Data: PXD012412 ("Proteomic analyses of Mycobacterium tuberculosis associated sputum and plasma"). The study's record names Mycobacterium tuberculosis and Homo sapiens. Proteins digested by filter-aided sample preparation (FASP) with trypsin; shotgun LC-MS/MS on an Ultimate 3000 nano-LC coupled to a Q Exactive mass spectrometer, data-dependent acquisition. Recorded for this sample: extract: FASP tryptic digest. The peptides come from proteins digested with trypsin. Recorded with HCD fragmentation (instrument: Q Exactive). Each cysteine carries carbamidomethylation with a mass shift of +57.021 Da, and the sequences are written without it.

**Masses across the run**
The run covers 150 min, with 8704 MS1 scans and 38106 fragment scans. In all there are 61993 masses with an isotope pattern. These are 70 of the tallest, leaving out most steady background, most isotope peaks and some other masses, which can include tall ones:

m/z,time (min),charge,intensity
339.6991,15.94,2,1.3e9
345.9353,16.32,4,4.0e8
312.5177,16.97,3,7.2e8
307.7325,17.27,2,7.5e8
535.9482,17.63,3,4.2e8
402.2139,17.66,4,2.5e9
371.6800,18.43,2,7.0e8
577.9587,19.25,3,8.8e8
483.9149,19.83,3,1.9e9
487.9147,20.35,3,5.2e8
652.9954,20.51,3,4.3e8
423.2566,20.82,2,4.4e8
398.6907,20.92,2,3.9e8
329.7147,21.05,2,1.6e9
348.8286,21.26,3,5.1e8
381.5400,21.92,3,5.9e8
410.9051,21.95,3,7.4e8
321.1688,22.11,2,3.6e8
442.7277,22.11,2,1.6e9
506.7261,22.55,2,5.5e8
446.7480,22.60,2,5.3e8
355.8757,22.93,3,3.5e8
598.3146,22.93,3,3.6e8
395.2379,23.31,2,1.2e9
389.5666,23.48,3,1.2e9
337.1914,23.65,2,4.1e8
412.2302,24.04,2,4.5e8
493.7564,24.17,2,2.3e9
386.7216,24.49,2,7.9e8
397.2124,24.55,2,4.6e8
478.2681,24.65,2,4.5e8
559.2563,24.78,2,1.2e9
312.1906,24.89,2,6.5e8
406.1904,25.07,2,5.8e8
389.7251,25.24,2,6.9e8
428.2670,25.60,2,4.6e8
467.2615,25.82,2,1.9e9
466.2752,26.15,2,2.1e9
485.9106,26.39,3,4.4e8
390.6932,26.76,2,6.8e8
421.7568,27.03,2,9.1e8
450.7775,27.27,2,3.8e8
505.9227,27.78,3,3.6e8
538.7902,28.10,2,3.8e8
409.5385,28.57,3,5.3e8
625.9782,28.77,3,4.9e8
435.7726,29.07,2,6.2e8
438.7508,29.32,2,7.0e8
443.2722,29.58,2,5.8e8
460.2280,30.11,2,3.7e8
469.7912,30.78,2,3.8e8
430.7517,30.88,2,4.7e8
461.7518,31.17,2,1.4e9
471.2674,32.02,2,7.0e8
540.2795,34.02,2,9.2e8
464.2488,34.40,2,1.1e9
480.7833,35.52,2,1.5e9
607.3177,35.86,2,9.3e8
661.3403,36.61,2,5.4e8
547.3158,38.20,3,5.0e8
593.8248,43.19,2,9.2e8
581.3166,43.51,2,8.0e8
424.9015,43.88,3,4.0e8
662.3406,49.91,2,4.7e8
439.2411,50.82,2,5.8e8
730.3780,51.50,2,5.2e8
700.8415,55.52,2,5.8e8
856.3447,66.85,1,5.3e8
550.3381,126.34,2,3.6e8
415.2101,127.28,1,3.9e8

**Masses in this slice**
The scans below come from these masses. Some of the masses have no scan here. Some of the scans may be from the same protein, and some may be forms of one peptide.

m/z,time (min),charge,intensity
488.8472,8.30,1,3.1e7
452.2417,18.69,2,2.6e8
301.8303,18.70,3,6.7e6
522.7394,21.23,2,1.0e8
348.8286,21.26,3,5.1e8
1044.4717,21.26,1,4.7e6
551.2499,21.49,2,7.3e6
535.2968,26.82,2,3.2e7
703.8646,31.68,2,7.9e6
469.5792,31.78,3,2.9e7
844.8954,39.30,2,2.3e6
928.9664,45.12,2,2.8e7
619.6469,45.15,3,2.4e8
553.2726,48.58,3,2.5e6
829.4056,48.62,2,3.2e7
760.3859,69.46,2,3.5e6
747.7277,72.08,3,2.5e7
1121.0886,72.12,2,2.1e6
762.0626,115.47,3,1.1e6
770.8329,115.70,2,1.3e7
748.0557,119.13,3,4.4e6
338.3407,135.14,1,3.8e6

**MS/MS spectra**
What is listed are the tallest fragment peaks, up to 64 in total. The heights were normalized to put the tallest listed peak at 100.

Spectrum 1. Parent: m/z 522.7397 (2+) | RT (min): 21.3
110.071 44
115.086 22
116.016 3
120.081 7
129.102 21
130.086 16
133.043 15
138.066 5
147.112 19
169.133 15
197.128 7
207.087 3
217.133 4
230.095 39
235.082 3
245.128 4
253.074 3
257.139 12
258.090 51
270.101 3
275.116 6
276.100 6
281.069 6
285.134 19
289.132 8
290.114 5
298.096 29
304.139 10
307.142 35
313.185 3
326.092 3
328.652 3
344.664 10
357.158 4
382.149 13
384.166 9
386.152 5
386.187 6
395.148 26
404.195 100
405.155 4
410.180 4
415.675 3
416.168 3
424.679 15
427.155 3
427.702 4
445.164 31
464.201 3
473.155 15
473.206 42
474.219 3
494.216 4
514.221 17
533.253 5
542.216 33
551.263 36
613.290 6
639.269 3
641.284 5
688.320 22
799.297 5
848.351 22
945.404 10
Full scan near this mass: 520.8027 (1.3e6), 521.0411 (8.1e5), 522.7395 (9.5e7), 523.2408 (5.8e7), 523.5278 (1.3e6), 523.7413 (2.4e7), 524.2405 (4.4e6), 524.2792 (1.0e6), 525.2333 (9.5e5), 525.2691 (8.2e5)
Identified fragments:
| m/z | ion |
|---|---|
| 404.195 | y3 |
| 258.090 | internal PC |
| 110.071 | immonium H |
| 473.206 | y7++ |
| 230.095 | internal PC-CO |
| 551.263 | y4 |
| 307.142 | y2 |
| 542.216 | internal PCHF |
| 445.164 | internal CHF |
| 298.096 | internal CH |
| 395.148 | internal PCH |
| 688.320 | y5 |
| 848.351 | y6 |
| 129.102 | y1-H2O |
| 285.134 | internal HF |
| 147.112 | y1 |
| 514.221 | precursor-NH3++ |
| 130.086 | y1-NH3 |
| 424.679 | y6++ |
| 133.043 | immonium C(cam) |
| 169.133 | a2 |
| 257.139 | internal HF-CO |
| 945.404 | y7 |
| 344.664 | y5++ |
| 289.132 | y2-H2O |
| 197.128 | b2 |
| 120.081 | immonium F |
| 386.187 | y3-H2O |
| 613.290 | a5 |
| 641.284 | b5 |
| 533.253 | y4-H2O |
| 290.114 | y2-NH3 |
| 799.297 | internal PCHFPC |
| 217.133 | internal FP-CO |
| 405.155 | internal FPC |
| 357.158 | b3 |
| 245.128 | internal FP |
| 494.216 | b4 |
| 416.168 | y6-NH3++ |
| 639.269 | internal PCHFP |
| 270.101 | internal CH-CO |
Candidate: VPCHFPCK (0.99)
Protein: Polymeric immunoglobulin receptor (PIGR, P01833)

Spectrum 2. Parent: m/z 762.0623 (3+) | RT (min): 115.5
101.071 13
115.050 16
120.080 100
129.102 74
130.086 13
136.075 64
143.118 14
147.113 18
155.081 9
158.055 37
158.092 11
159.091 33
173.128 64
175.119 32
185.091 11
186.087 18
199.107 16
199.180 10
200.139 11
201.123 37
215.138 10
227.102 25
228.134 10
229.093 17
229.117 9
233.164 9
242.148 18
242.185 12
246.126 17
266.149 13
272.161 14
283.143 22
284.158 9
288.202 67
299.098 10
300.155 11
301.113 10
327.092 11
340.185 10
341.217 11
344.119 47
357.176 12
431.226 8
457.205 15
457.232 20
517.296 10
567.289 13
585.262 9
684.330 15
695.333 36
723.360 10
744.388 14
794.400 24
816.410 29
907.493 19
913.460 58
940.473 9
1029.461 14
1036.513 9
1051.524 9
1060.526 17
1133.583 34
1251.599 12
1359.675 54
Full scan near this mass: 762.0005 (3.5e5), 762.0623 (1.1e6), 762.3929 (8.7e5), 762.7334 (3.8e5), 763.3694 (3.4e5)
Identified fragments:
| m/z | ion |
|---|---|
| 288.202 | y2 |
| 136.075 | immonium Y |
| 1359.675 | y11 |
| 344.119 | b3 |
| 158.055 | b1 |
| 695.333 | y5 |
| 1133.583 | y9 |
| 175.119 | y1 |
| 794.400 | y6 |
| 907.493 | y7 |
| 229.093 | b2 |
| 457.205 | b4 |
| 684.330 | b6 |
| 744.388 | y12++ |
| 567.289 | y9++ |
| 101.071 | immonium Q |
| 357.176 | internal DLQ |
| 327.092 | b3-NH3 |
| 158.092 | y1-NH3 |
| 341.217 | internal LQV |
| 300.155 | internal ADL |
| 340.185 | internal PEL |
| 585.262 | b5 |
Candidate: (+43.01)-NADLQVLKPEPELVYEDLR (0.90)
Protein: Polymeric immunoglobulin receptor (PIGR, P01833)

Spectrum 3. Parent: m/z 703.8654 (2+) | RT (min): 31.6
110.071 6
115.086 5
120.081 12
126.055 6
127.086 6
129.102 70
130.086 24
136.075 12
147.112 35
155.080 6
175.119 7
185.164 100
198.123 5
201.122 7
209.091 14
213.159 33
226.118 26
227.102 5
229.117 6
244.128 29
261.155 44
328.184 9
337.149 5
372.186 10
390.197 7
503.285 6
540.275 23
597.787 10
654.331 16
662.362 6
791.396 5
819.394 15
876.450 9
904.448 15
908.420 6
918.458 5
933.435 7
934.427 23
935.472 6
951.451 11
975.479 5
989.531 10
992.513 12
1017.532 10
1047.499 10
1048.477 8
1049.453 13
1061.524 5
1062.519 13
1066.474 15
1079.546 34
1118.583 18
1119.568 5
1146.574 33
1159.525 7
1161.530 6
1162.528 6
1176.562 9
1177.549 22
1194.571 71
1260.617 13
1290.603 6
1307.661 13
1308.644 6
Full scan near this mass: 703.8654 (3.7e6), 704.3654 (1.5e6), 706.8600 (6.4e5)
Identified fragments:
| m/z | ion |
|---|---|
| 185.164 | a2 |
| 1194.571 | y10 |
| 129.102 | y1-H2O |
| 261.155 | y2 |
| 147.112 | y1 |
| 1079.546 | y9 |
| 1146.574 | b10 |
| 213.159 | b2 |
| 244.128 | y2-NH3 |
| 130.086 | y1-NH3 |
| 540.275 | y9++ |
| 1177.549 | y10-NH3 |
| 1118.583 | a10 |
| 654.331 | y11++ |
| 904.448 | b8 |
| 1062.519 | y9-NH3 |
| 1260.617 | b11 |
| 1307.661 | y11 |
| 992.513 | y8 |
| 120.081 | immonium F |
| 1017.532 | b9 |
| 989.531 | a9 |
| 372.186 | y3-H2O |
| 597.787 | y10++ |
| 1176.562 | y10-H2O |
| 328.184 | b3 |
| 876.450 | a8 |
| 390.197 | y3 |
| 201.122 | internal LD-CO |
| 229.117 | internal LD |
| 503.285 | y4 |
| 1061.524 | y9-H2O |
| 975.479 | y8-NH3 |
| 918.458 | y7-NH3 |
Candidate: VLDSGFREIENK (0.99)
Protein: Polymeric immunoglobulin receptor (PIGR, P01833)

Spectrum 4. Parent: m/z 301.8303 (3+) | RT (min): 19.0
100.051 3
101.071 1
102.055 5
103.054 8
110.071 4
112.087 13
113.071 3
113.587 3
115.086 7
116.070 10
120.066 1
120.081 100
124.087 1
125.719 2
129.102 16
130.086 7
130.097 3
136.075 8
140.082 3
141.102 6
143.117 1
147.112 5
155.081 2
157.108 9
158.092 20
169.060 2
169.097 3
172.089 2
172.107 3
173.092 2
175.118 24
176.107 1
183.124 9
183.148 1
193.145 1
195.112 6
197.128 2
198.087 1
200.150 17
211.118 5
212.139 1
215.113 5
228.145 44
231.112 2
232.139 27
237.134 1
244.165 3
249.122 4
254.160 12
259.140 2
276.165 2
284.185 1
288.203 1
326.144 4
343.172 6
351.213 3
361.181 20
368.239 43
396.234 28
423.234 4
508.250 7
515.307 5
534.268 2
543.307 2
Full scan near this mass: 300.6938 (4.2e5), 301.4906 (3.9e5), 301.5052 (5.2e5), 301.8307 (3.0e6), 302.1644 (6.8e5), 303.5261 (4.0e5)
Identified fragments:
| m/z | ion |
|---|---|
| 120.081 | immonium F |
| 228.145 | b2 |
| 368.239 | a4 |
| 396.234 | b4 |
| 232.139 | y2 |
| 175.118 | y1 |
| 361.181 | y3 |
| 158.092 | y1-NH3 |
| 200.150 | a2 |
| 112.087 | immonium R-NH3 |
| 157.108 | y1-H2O |
| 508.250 | y4 |
| 343.172 | y3-H2O |
| 141.102 | internal AP-CO |
| 215.113 | y2-NH3 |
| 102.055 | immonium E |
| 211.118 | b2-NH3 |
| 515.307 | a5 |
| 169.097 | internal AP |
| 172.089 | y3-H2O++ |
| 543.307 | b5 |
Candidate: RAPAFEGR (0.99)
Protein: Polymeric immunoglobulin receptor (PIGR, P01833)

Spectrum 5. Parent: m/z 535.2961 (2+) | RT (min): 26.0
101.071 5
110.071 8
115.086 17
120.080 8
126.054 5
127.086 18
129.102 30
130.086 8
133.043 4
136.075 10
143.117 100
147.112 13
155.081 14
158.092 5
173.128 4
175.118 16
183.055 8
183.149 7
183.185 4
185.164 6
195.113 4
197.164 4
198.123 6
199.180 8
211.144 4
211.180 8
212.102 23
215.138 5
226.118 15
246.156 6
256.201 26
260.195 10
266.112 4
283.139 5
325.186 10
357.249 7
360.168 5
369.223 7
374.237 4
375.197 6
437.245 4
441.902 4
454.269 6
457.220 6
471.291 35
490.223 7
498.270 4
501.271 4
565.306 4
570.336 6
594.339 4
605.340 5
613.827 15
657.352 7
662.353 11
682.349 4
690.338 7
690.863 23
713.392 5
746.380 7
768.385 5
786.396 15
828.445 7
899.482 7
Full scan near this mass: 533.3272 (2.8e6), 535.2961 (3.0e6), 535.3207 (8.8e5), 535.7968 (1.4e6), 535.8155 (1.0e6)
Identified fragments: none
Candidate: unassigned

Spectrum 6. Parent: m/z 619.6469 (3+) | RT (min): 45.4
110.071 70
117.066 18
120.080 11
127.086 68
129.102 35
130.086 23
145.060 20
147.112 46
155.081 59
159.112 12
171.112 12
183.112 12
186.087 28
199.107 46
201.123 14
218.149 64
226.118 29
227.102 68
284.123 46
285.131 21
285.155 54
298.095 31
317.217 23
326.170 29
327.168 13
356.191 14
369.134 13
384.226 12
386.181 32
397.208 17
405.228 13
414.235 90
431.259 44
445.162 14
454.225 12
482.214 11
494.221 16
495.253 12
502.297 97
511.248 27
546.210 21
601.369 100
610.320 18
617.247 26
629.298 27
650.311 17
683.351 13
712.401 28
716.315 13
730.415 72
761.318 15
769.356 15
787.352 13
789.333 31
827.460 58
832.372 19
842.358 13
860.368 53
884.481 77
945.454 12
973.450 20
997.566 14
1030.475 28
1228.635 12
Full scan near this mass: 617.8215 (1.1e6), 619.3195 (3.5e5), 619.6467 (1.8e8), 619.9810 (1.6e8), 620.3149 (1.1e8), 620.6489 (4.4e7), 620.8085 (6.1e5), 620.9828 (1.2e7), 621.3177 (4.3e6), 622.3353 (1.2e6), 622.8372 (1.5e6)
Identified fragments:
| m/z | ion |
|---|---|
| 601.369 | y6 |
| 502.297 | y5 |
| 414.235 | y8++ |
| 884.481 | y9 |
| 110.071 | immonium H |
| 127.086 | internal GP-CO |
| 227.102 | internal PE |
| 218.149 | y2 |
| 155.081 | internal GP |
| 827.460 | y8 |
| 285.155 | internal VAN |
| 860.368 | b8 |
| 199.107 | internal PE-CO |
| 147.112 | y1 |
| 284.123 | internal GPE |
| 431.259 | y4 |
| 129.102 | y1-H2O |
| 386.181 | internal TFH |
| 298.095 | internal HC |
| 789.333 | b7 |
| 226.118 | b3-H2O |
| 326.170 | internal PEV |
| 186.087 | internal AN |
| 712.401 | y7-H2O |
| 1030.475 | b10 |
| 511.248 | internal PEVAN |
| 629.298 | b6 |
| 130.086 | y1-NH3 |
| 317.217 | y3 |
| 546.210 | internal TFHC |
| 145.060 | b2 |
| 973.450 | b9 |
| 832.372 | a8 |
| 117.066 | a2 |
| 610.320 | internal PEVANV |
| 397.208 | internal LGPE |
| 201.123 | y2-NH3 |
| 445.162 | internal FHC |
| 356.191 | internal ANVA |
| 997.566 | y10 |
| 369.134 | internal HCA |
| 842.358 | b8-H2O |
| 405.228 | y8-H2O++ |
| 683.351 | y13++ |
| 327.168 | b4-H2O |
| 159.112 | y3++ |
| 1228.635 | y12 |
| 945.454 | a9 |
| 171.112 | internal LG |
| 120.080 | immonium F |
| 482.214 | internal HCAL |
Candidate: GSVTFHCALGPEVANVAK (0.99)
Protein: Polymeric immunoglobulin receptor (PIGR, P01833)

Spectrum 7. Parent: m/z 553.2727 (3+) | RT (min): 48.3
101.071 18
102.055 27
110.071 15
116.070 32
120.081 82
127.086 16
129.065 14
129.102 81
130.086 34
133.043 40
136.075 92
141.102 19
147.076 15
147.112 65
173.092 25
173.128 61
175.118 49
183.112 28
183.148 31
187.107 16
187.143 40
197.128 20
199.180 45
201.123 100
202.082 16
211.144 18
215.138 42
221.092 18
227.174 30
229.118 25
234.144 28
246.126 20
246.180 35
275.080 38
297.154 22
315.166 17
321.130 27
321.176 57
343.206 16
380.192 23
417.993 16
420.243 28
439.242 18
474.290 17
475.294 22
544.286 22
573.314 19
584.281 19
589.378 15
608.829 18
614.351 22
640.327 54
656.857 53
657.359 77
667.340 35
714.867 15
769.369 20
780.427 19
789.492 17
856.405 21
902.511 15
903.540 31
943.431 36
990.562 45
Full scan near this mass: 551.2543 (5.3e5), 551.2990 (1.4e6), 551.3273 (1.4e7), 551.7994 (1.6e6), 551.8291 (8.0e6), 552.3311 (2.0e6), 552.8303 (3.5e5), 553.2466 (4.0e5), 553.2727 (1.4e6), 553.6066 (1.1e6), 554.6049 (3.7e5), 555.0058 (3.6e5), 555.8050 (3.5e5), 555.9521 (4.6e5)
Identified fragments:
| m/z | ion |
|---|---|
| 136.075 | immonium Y |
| 129.102 | y1-H2O |
| 147.112 | y1 |
| 321.176 | y3 |
| 640.327 | y6 |
| 133.043 | immonium C(cam) |
| 275.080 | b3 |
| 943.431 | y9 |
| 130.086 | y1-NH3 |
| 420.243 | y4 |
| 234.144 | y2 |
| 102.055 | immonium E |
| 856.405 | y8 |
| 769.369 | y7 |
| 584.281 | b6-H2O |
Candidate: GGCITLISSEGYVSSK (0.99)
Protein: Polymeric immunoglobulin receptor (PIGR, P01833)

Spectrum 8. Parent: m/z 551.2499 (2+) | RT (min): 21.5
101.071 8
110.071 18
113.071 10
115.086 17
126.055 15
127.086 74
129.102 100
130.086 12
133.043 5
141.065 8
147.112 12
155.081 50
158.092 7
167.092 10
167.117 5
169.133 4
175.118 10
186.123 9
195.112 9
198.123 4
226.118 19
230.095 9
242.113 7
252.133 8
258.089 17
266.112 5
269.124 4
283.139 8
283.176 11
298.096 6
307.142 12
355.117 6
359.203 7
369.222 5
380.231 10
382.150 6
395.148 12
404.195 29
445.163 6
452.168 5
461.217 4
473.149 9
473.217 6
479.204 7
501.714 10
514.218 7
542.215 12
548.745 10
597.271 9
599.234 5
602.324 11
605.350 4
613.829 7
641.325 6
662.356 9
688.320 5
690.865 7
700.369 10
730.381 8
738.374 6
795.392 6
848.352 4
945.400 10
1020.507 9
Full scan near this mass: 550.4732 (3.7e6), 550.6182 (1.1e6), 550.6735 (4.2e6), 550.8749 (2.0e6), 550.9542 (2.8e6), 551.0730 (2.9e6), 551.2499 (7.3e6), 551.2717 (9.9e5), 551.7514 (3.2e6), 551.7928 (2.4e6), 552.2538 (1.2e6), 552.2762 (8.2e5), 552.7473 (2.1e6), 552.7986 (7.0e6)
Identified fragments: none
Candidate: unidentified

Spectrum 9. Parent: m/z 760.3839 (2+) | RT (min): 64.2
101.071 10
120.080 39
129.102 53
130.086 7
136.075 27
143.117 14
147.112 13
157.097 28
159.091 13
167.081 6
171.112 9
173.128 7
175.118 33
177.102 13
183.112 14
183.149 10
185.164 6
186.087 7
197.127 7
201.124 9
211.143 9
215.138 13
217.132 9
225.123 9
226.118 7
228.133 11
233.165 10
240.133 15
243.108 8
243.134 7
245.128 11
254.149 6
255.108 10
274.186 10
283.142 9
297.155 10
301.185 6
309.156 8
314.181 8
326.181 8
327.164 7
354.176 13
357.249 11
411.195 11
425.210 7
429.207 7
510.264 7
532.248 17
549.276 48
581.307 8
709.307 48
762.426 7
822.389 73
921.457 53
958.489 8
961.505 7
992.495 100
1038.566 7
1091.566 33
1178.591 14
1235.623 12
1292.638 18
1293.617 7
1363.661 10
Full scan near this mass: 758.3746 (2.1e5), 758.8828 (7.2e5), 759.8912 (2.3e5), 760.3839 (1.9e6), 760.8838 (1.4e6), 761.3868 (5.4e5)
Identified fragments:
| m/z | ion |
|---|---|
| 992.495 | y8 |
| 822.389 | y6 |
| 921.457 | y7 |
| 129.102 | a2 |
| 549.276 | y4 |
| 709.307 | y5 |
| 1091.566 | y9 |
| 175.118 | y1 |
| 157.097 | b2 |
| 136.075 | immonium Y |
| 1292.638 | y12 |
| 532.248 | y4-NH3 |
| 1178.591 | y10 |
| 143.117 | internal VA-CO |
| 1235.623 | y11 |
| 411.195 | b6-H2O |
| 228.133 | b3 |
| 171.112 | internal VA |
| 581.307 | b8-H2O |
| 510.264 | b7-H2O |
| 186.087 | internal AGG |
| 429.207 | b6 |
Candidate: GVAGGSVAVLCPYNR (0.99)
Protein: Polymeric immunoglobulin receptor (PIGR, P01833)

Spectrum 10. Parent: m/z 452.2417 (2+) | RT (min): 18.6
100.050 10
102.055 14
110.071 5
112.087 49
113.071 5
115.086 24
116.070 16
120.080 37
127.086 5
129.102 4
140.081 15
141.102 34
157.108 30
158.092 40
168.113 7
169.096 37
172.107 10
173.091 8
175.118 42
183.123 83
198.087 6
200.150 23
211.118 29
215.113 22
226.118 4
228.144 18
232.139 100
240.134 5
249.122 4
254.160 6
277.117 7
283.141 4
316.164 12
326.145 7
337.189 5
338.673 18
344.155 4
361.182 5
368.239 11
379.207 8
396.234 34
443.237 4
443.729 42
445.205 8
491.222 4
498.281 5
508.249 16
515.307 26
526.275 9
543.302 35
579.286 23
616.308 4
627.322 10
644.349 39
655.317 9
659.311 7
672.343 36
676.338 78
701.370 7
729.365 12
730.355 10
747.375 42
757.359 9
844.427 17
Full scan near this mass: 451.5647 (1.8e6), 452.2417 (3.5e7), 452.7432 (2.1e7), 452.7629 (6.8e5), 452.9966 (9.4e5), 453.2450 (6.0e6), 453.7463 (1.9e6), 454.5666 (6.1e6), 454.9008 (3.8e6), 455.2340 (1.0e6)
Same neutral mass as scan 4, at another charge and at about the same time. Shared peaks include that scan's b2, b4, b5, y1, y2, y3 and y4.
Identified fragments:
| m/z | ion |
|---|---|
| 232.139 | y2 |
| 676.338 | y6 |
| 112.087 | immonium R-NH3 |
| 747.375 | y7 |
| 443.729 | precursor-NH3++ |
| 175.118 | y1 |
| 158.092 | y1-NH3 |
| 644.349 | a6 |
| 120.080 | immonium F |
| 169.096 | internal AP |
| 672.343 | b6 |
| 543.302 | b5 |
| 396.234 | b4 |
| 141.102 | internal AP-CO |
| 157.108 | y1-H2O |
| 211.118 | b2-NH3 |
| 515.307 | a5 |
| 579.286 | y5 |
| 200.150 | a2 |
| 215.113 | y2-NH3 |
| 228.144 | b2 |
| 338.673 | y6++ |
| 508.249 | y4 |
| 102.055 | immonium E |
| 729.365 | b7 |
| 316.164 | internal PAF |
| 368.239 | a4 |
| 730.355 | y7-NH3 |
| 526.275 | b5-NH3 |
| 655.317 | b6-NH3 |
| 379.207 | b4-NH3 |
| 445.205 | internal PAFE |
| 701.370 | a7 |
| 277.117 | internal FE |
| 659.311 | y6-NH3 |
| 361.182 | y3 |
| 240.134 | internal APA |
| 443.237 | precursor-H2O++ |
| 249.122 | internal FE-CO |
| 344.155 | y3-NH3 |
| 491.222 | y4-NH3 |
Candidate: RAPAFEGR (0.99)
Protein: Polymeric immunoglobulin receptor (PIGR, P01833)

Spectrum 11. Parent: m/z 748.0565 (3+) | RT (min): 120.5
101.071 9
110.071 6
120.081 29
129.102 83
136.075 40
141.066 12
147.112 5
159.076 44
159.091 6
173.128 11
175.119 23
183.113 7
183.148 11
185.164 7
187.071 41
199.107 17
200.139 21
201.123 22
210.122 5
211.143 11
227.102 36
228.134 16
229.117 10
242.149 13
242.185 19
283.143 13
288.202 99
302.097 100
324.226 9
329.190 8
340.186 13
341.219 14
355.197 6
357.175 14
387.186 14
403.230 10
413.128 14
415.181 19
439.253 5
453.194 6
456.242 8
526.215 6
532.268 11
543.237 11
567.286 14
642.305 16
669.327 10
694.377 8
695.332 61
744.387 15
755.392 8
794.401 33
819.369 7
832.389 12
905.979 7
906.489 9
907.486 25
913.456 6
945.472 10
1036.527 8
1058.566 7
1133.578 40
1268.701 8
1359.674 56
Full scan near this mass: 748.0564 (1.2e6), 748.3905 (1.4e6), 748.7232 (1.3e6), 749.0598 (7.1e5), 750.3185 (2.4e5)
Relative to scan 2, this peptide measures about 42.02 Da lighter. The peaks in common include that scan's y1, y2, y5, y6, y7, y9, y11 and y12++. Shifted by that mass: that scan's b2 to 187.071, b3 to 302.097, b4 to 415.181, b5 to 543.237, b6 to 642.305.
Identified fragments:
| m/z | ion |
|---|---|
| 302.097 | b3 |
| 288.202 | y2 |
| 695.332 | y5 |
| 1359.674 | y11 |
| 159.076 | a2 |
| 187.071 | b2 |
| 1133.578 | y9 |
| 136.075 | immonium Y |
| 227.102 | internal PE |
| 794.401 | y6 |
| 907.486 | y7 |
| 175.119 | y1 |
| 201.123 | internal DL-CO |
| 200.139 | internal QV-CO |
| 415.181 | b4 |
| 242.185 | internal LK |
| 199.107 | internal PE-CO |
| 228.134 | internal QV |
| 642.305 | b6 |
| 744.387 | y12++ |
| 341.219 | internal LQV |
| 357.175 | internal DLQ |
| 387.186 | a4 |
| 242.149 | internal LQ |
| 340.186 | internal PEL |
| 532.268 | y4 |
| 543.237 | b5 |
| 403.230 | y3 |
| 229.117 | internal DL |
| 101.071 | immonium Q |
| 1036.527 | y8 |
| 456.242 | internal DLQV |
| 755.392 | b7 |
| 905.979 | y15-NH3++ |
| 453.194 | internal PEPE |
| 526.215 | b5-NH3 |
| 355.197 | internal KPE |
| 439.253 | internal PELV |
Candidate: N(+0.98)ADLQVLKPEPELVYEDLR (0.99)
Protein: Polymeric immunoglobulin receptor (PIGR, P01833)

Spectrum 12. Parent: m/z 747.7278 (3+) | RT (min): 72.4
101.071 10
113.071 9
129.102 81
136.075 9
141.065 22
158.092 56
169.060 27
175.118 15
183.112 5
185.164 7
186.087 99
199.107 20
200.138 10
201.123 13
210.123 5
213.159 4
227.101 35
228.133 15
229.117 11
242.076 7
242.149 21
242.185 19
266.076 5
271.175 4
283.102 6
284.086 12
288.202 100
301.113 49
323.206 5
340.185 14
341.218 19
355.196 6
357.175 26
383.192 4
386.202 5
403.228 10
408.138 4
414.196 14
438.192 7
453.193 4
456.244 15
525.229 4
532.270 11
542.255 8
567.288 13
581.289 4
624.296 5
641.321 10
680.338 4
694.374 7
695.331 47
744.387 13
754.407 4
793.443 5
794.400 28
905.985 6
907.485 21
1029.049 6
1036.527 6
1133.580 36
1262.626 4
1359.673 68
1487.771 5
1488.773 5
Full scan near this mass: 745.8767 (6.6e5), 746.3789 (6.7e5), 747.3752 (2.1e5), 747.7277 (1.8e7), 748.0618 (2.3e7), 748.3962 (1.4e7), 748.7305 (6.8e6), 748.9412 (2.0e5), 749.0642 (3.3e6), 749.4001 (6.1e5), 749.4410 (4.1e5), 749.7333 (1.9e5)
Compared with scan 11, this peptide measures about 0.99 Da lighter. The peaks in common include that scan's y4, y5, y6, y7, y8, y9, y11 and y12++. Shifted by that mass: that scan's b2 to 186.087, b3 to 301.113, b4 to 414.196, b5 to 542.255, b6 to 641.321.
Identified fragments:
| m/z | ion |
|---|---|
| 288.202 | y2 |
| 186.087 | b2 |
| 1359.673 | y11 |
| 158.092 | a2 |
| 301.113 | b3 |
| 695.331 | y5 |
| 1133.580 | y9 |
| 227.101 | internal PE |
| 794.400 | y6 |
| 169.060 | b2-NH3 |
| 357.175 | internal DLQ |
| 242.149 | internal LQ |
| 907.485 | y7 |
| 199.107 | internal PE-CO |
| 242.185 | internal LK |
| 341.218 | internal LQV |
| 175.118 | y1 |
| 228.133 | internal QV |
| 456.244 | internal DLQV |
| 414.196 | b4 |
| 340.185 | internal PEL |
| 567.288 | y9++ |
| 201.123 | internal DL-CO |
| 744.387 | y12++ |
| 284.086 | b3-NH3 |
| 229.117 | internal DL |
| 532.270 | y4 |
| 101.071 | immonium Q |
| 200.138 | internal QV-CO |
| 403.228 | y3 |
| 641.321 | b6 |
| 136.075 | immonium Y |
| 542.255 | b5 |
| 185.164 | internal VL-CO |
| 1036.527 | y8 |
| 283.102 | b3-H2O |
| 905.985 | y15-NH3++ |
| 355.196 | internal KPE |
| 624.296 | b6-NH3 |
| 1488.773 | y12 isotope |
| 1487.771 | y12 |
| 386.202 | y3-NH3 |
| 453.193 | internal PEPE |
| 525.229 | b5-NH3 |
| 680.338 | y11++ |
| 754.407 | b7 |
| 271.175 | y2-NH3 |
| 408.138 | internal YED |
| 1262.626 | y10 |
| 213.159 | internal VL |
Candidate: NADLQVLKPEPELVYEDLR (0.99)
Protein: Polymeric immunoglobulin receptor (PIGR, P01833)

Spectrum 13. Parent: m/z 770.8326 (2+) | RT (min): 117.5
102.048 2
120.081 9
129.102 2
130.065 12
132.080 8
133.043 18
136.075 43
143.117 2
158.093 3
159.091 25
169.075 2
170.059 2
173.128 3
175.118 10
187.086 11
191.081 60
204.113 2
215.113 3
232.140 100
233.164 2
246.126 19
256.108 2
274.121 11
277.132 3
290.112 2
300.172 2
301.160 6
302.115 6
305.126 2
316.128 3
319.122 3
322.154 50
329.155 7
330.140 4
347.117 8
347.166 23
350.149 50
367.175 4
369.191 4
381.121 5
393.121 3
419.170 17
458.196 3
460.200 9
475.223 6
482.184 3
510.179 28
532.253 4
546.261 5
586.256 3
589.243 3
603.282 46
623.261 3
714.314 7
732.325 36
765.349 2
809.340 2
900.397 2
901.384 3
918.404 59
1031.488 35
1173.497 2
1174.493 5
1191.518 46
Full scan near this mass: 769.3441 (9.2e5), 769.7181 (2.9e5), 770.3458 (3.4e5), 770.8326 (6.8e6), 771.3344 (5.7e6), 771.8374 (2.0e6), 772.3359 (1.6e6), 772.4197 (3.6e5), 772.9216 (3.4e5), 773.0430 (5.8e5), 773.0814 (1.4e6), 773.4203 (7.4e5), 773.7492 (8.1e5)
Identified fragments:
| m/z | ion |
|---|---|
| 232.140 | y2 |
| 918.404 | y8 |
| 322.154 | a2 |
| 350.149 | b2 |
| 603.282 | y6 |
| 1191.518 | y10 |
| 136.075 | immonium Y |
| 732.325 | y7 |
| 1031.488 | y9 |
| 510.179 | b3 |
| 159.091 | immonium W |
| 347.166 | y3 |
| 246.126 | internal CL-CO |
| 133.043 | immonium C(cam) |
| 274.121 | internal CL |
| 175.118 | y1 |
| 460.200 | internal WCL |
| 347.117 | internal WC |
| 329.155 | y3-H2O |
| 714.314 | y7-H2O |
| 475.223 | y4 |
| 546.261 | y5 |
| 1174.493 | y10-NH3 |
| 330.140 | y3-NH3 |
| 215.113 | y2-NH3 |
| 158.093 | y1-NH3 |
| 458.196 | y4-NH3 |
| 482.184 | a3 |
| 623.261 | b4 |
| 901.384 | y8-NH3 |
| 319.122 | internal WC-CO |
| 589.243 | internal CLWE |
| 586.256 | y6-NH3 |
| 316.128 | internal WE |
| 300.172 | internal LW |
| 809.340 | b5 |
| 1173.497 | y10-H2O |
| 900.397 | y8-H2O |
Candidate: YWCLWEGAQN(+0.98)GR (0.99)
Protein: Polymeric immunoglobulin receptor (PIGR, P01833)

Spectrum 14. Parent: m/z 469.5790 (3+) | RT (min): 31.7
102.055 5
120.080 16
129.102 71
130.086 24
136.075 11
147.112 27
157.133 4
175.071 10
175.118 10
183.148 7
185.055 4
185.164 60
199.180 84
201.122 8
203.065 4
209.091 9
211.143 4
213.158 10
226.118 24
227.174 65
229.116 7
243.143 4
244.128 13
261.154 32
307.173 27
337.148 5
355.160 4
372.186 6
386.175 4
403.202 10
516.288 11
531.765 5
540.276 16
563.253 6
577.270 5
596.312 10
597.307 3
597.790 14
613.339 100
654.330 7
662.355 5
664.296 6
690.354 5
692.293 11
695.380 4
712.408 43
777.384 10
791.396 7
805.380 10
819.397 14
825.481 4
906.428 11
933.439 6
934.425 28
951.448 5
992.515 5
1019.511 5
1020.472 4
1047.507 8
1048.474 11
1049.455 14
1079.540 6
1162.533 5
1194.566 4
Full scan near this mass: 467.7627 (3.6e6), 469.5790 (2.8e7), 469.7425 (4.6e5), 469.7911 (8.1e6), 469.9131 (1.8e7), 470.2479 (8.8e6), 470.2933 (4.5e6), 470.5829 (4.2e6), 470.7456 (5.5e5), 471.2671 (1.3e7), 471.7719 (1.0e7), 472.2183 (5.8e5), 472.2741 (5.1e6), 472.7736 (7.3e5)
Same neutral mass as scan 3, in a different charge state and at about the same time. Shared peaks include scan 3's y1, y2, y8, y9, y9++, y10, y10++ and y11++.
Identified fragments:
| m/z | ion |
|---|---|
| 129.102 | y1-H2O |
| 185.164 | a2 |
| 261.154 | y2 |
| 147.112 | y1 |
| 130.086 | y1-NH3 |
| 120.080 | immonium F |
| 540.276 | y9++ |
| 597.790 | y10++ |
| 244.128 | y2-NH3 |
| 213.158 | b2 |
| 654.330 | y11++ |
| 1079.540 | y9 |
| 372.186 | y3-H2O |
| 531.765 | y9-NH3++ |
| 102.055 | immonium E |
| 992.515 | y8 |
| 1194.566 | y10 |
| 243.143 | y4-H2O++ |
Candidate: VLDSGFREIENK (0.99)
Protein: Polymeric immunoglobulin receptor (PIGR, P01833)
Further peaks fit a co-eluting peptide: IIVPLNNR (2+, m/z 469.79): y1 175.118, b2 227.174, y3 403.202, y4 516.288, y5 613.339, y6 712.408

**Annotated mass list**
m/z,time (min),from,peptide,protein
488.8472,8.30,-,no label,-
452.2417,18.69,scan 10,RAPAFEGR,PIGR
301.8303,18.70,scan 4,RAPAFEGR,PIGR
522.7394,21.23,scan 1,VPCHFPCK,PIGR
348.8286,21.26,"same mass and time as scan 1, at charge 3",VPCHFPCK,PIGR
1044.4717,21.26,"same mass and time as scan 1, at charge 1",VPCHFPCK,PIGR
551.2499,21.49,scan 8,no label,-
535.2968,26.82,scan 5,no label,-
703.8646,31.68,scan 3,VLDSGFREIENK,PIGR
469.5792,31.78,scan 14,VLDSGFREIENK,PIGR
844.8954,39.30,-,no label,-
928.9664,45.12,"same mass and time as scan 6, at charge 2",GSVTFHCALGPEVANVAK,PIGR
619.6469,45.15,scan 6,GSVTFHCALGPEVANVAK,PIGR
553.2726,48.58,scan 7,GGCITLISSEGYVSSK,PIGR
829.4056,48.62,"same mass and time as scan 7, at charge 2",GGCITLISSEGYVSSK,PIGR
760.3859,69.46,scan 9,GVAGGSVAVLCPYNR,PIGR
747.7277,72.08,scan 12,NADLQVLKPEPELVYEDLR,PIGR
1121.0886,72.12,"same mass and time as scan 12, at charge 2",NADLQVLKPEPELVYEDLR,PIGR
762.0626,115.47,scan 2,(+43.01)-NADLQVLKPEPELVYEDLR,PIGR
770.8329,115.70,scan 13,YWCLWEGAQN(+0.98)GR,PIGR
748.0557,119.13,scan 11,N(+0.98)ADLQVLKPEPELVYEDLR,PIGR
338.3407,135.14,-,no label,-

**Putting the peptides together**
- Scans 1, 2, 3, 4, 6, 7, 9, 10, 11, 12, 13 and 14: 8 peptides of Polymeric immunoglobulin receptor (PIGR, P01833). These scans cover residues 62-77, 232-268, 289-296, 361-375, 383-394, 480-487 and 586-597 of its 764 residues.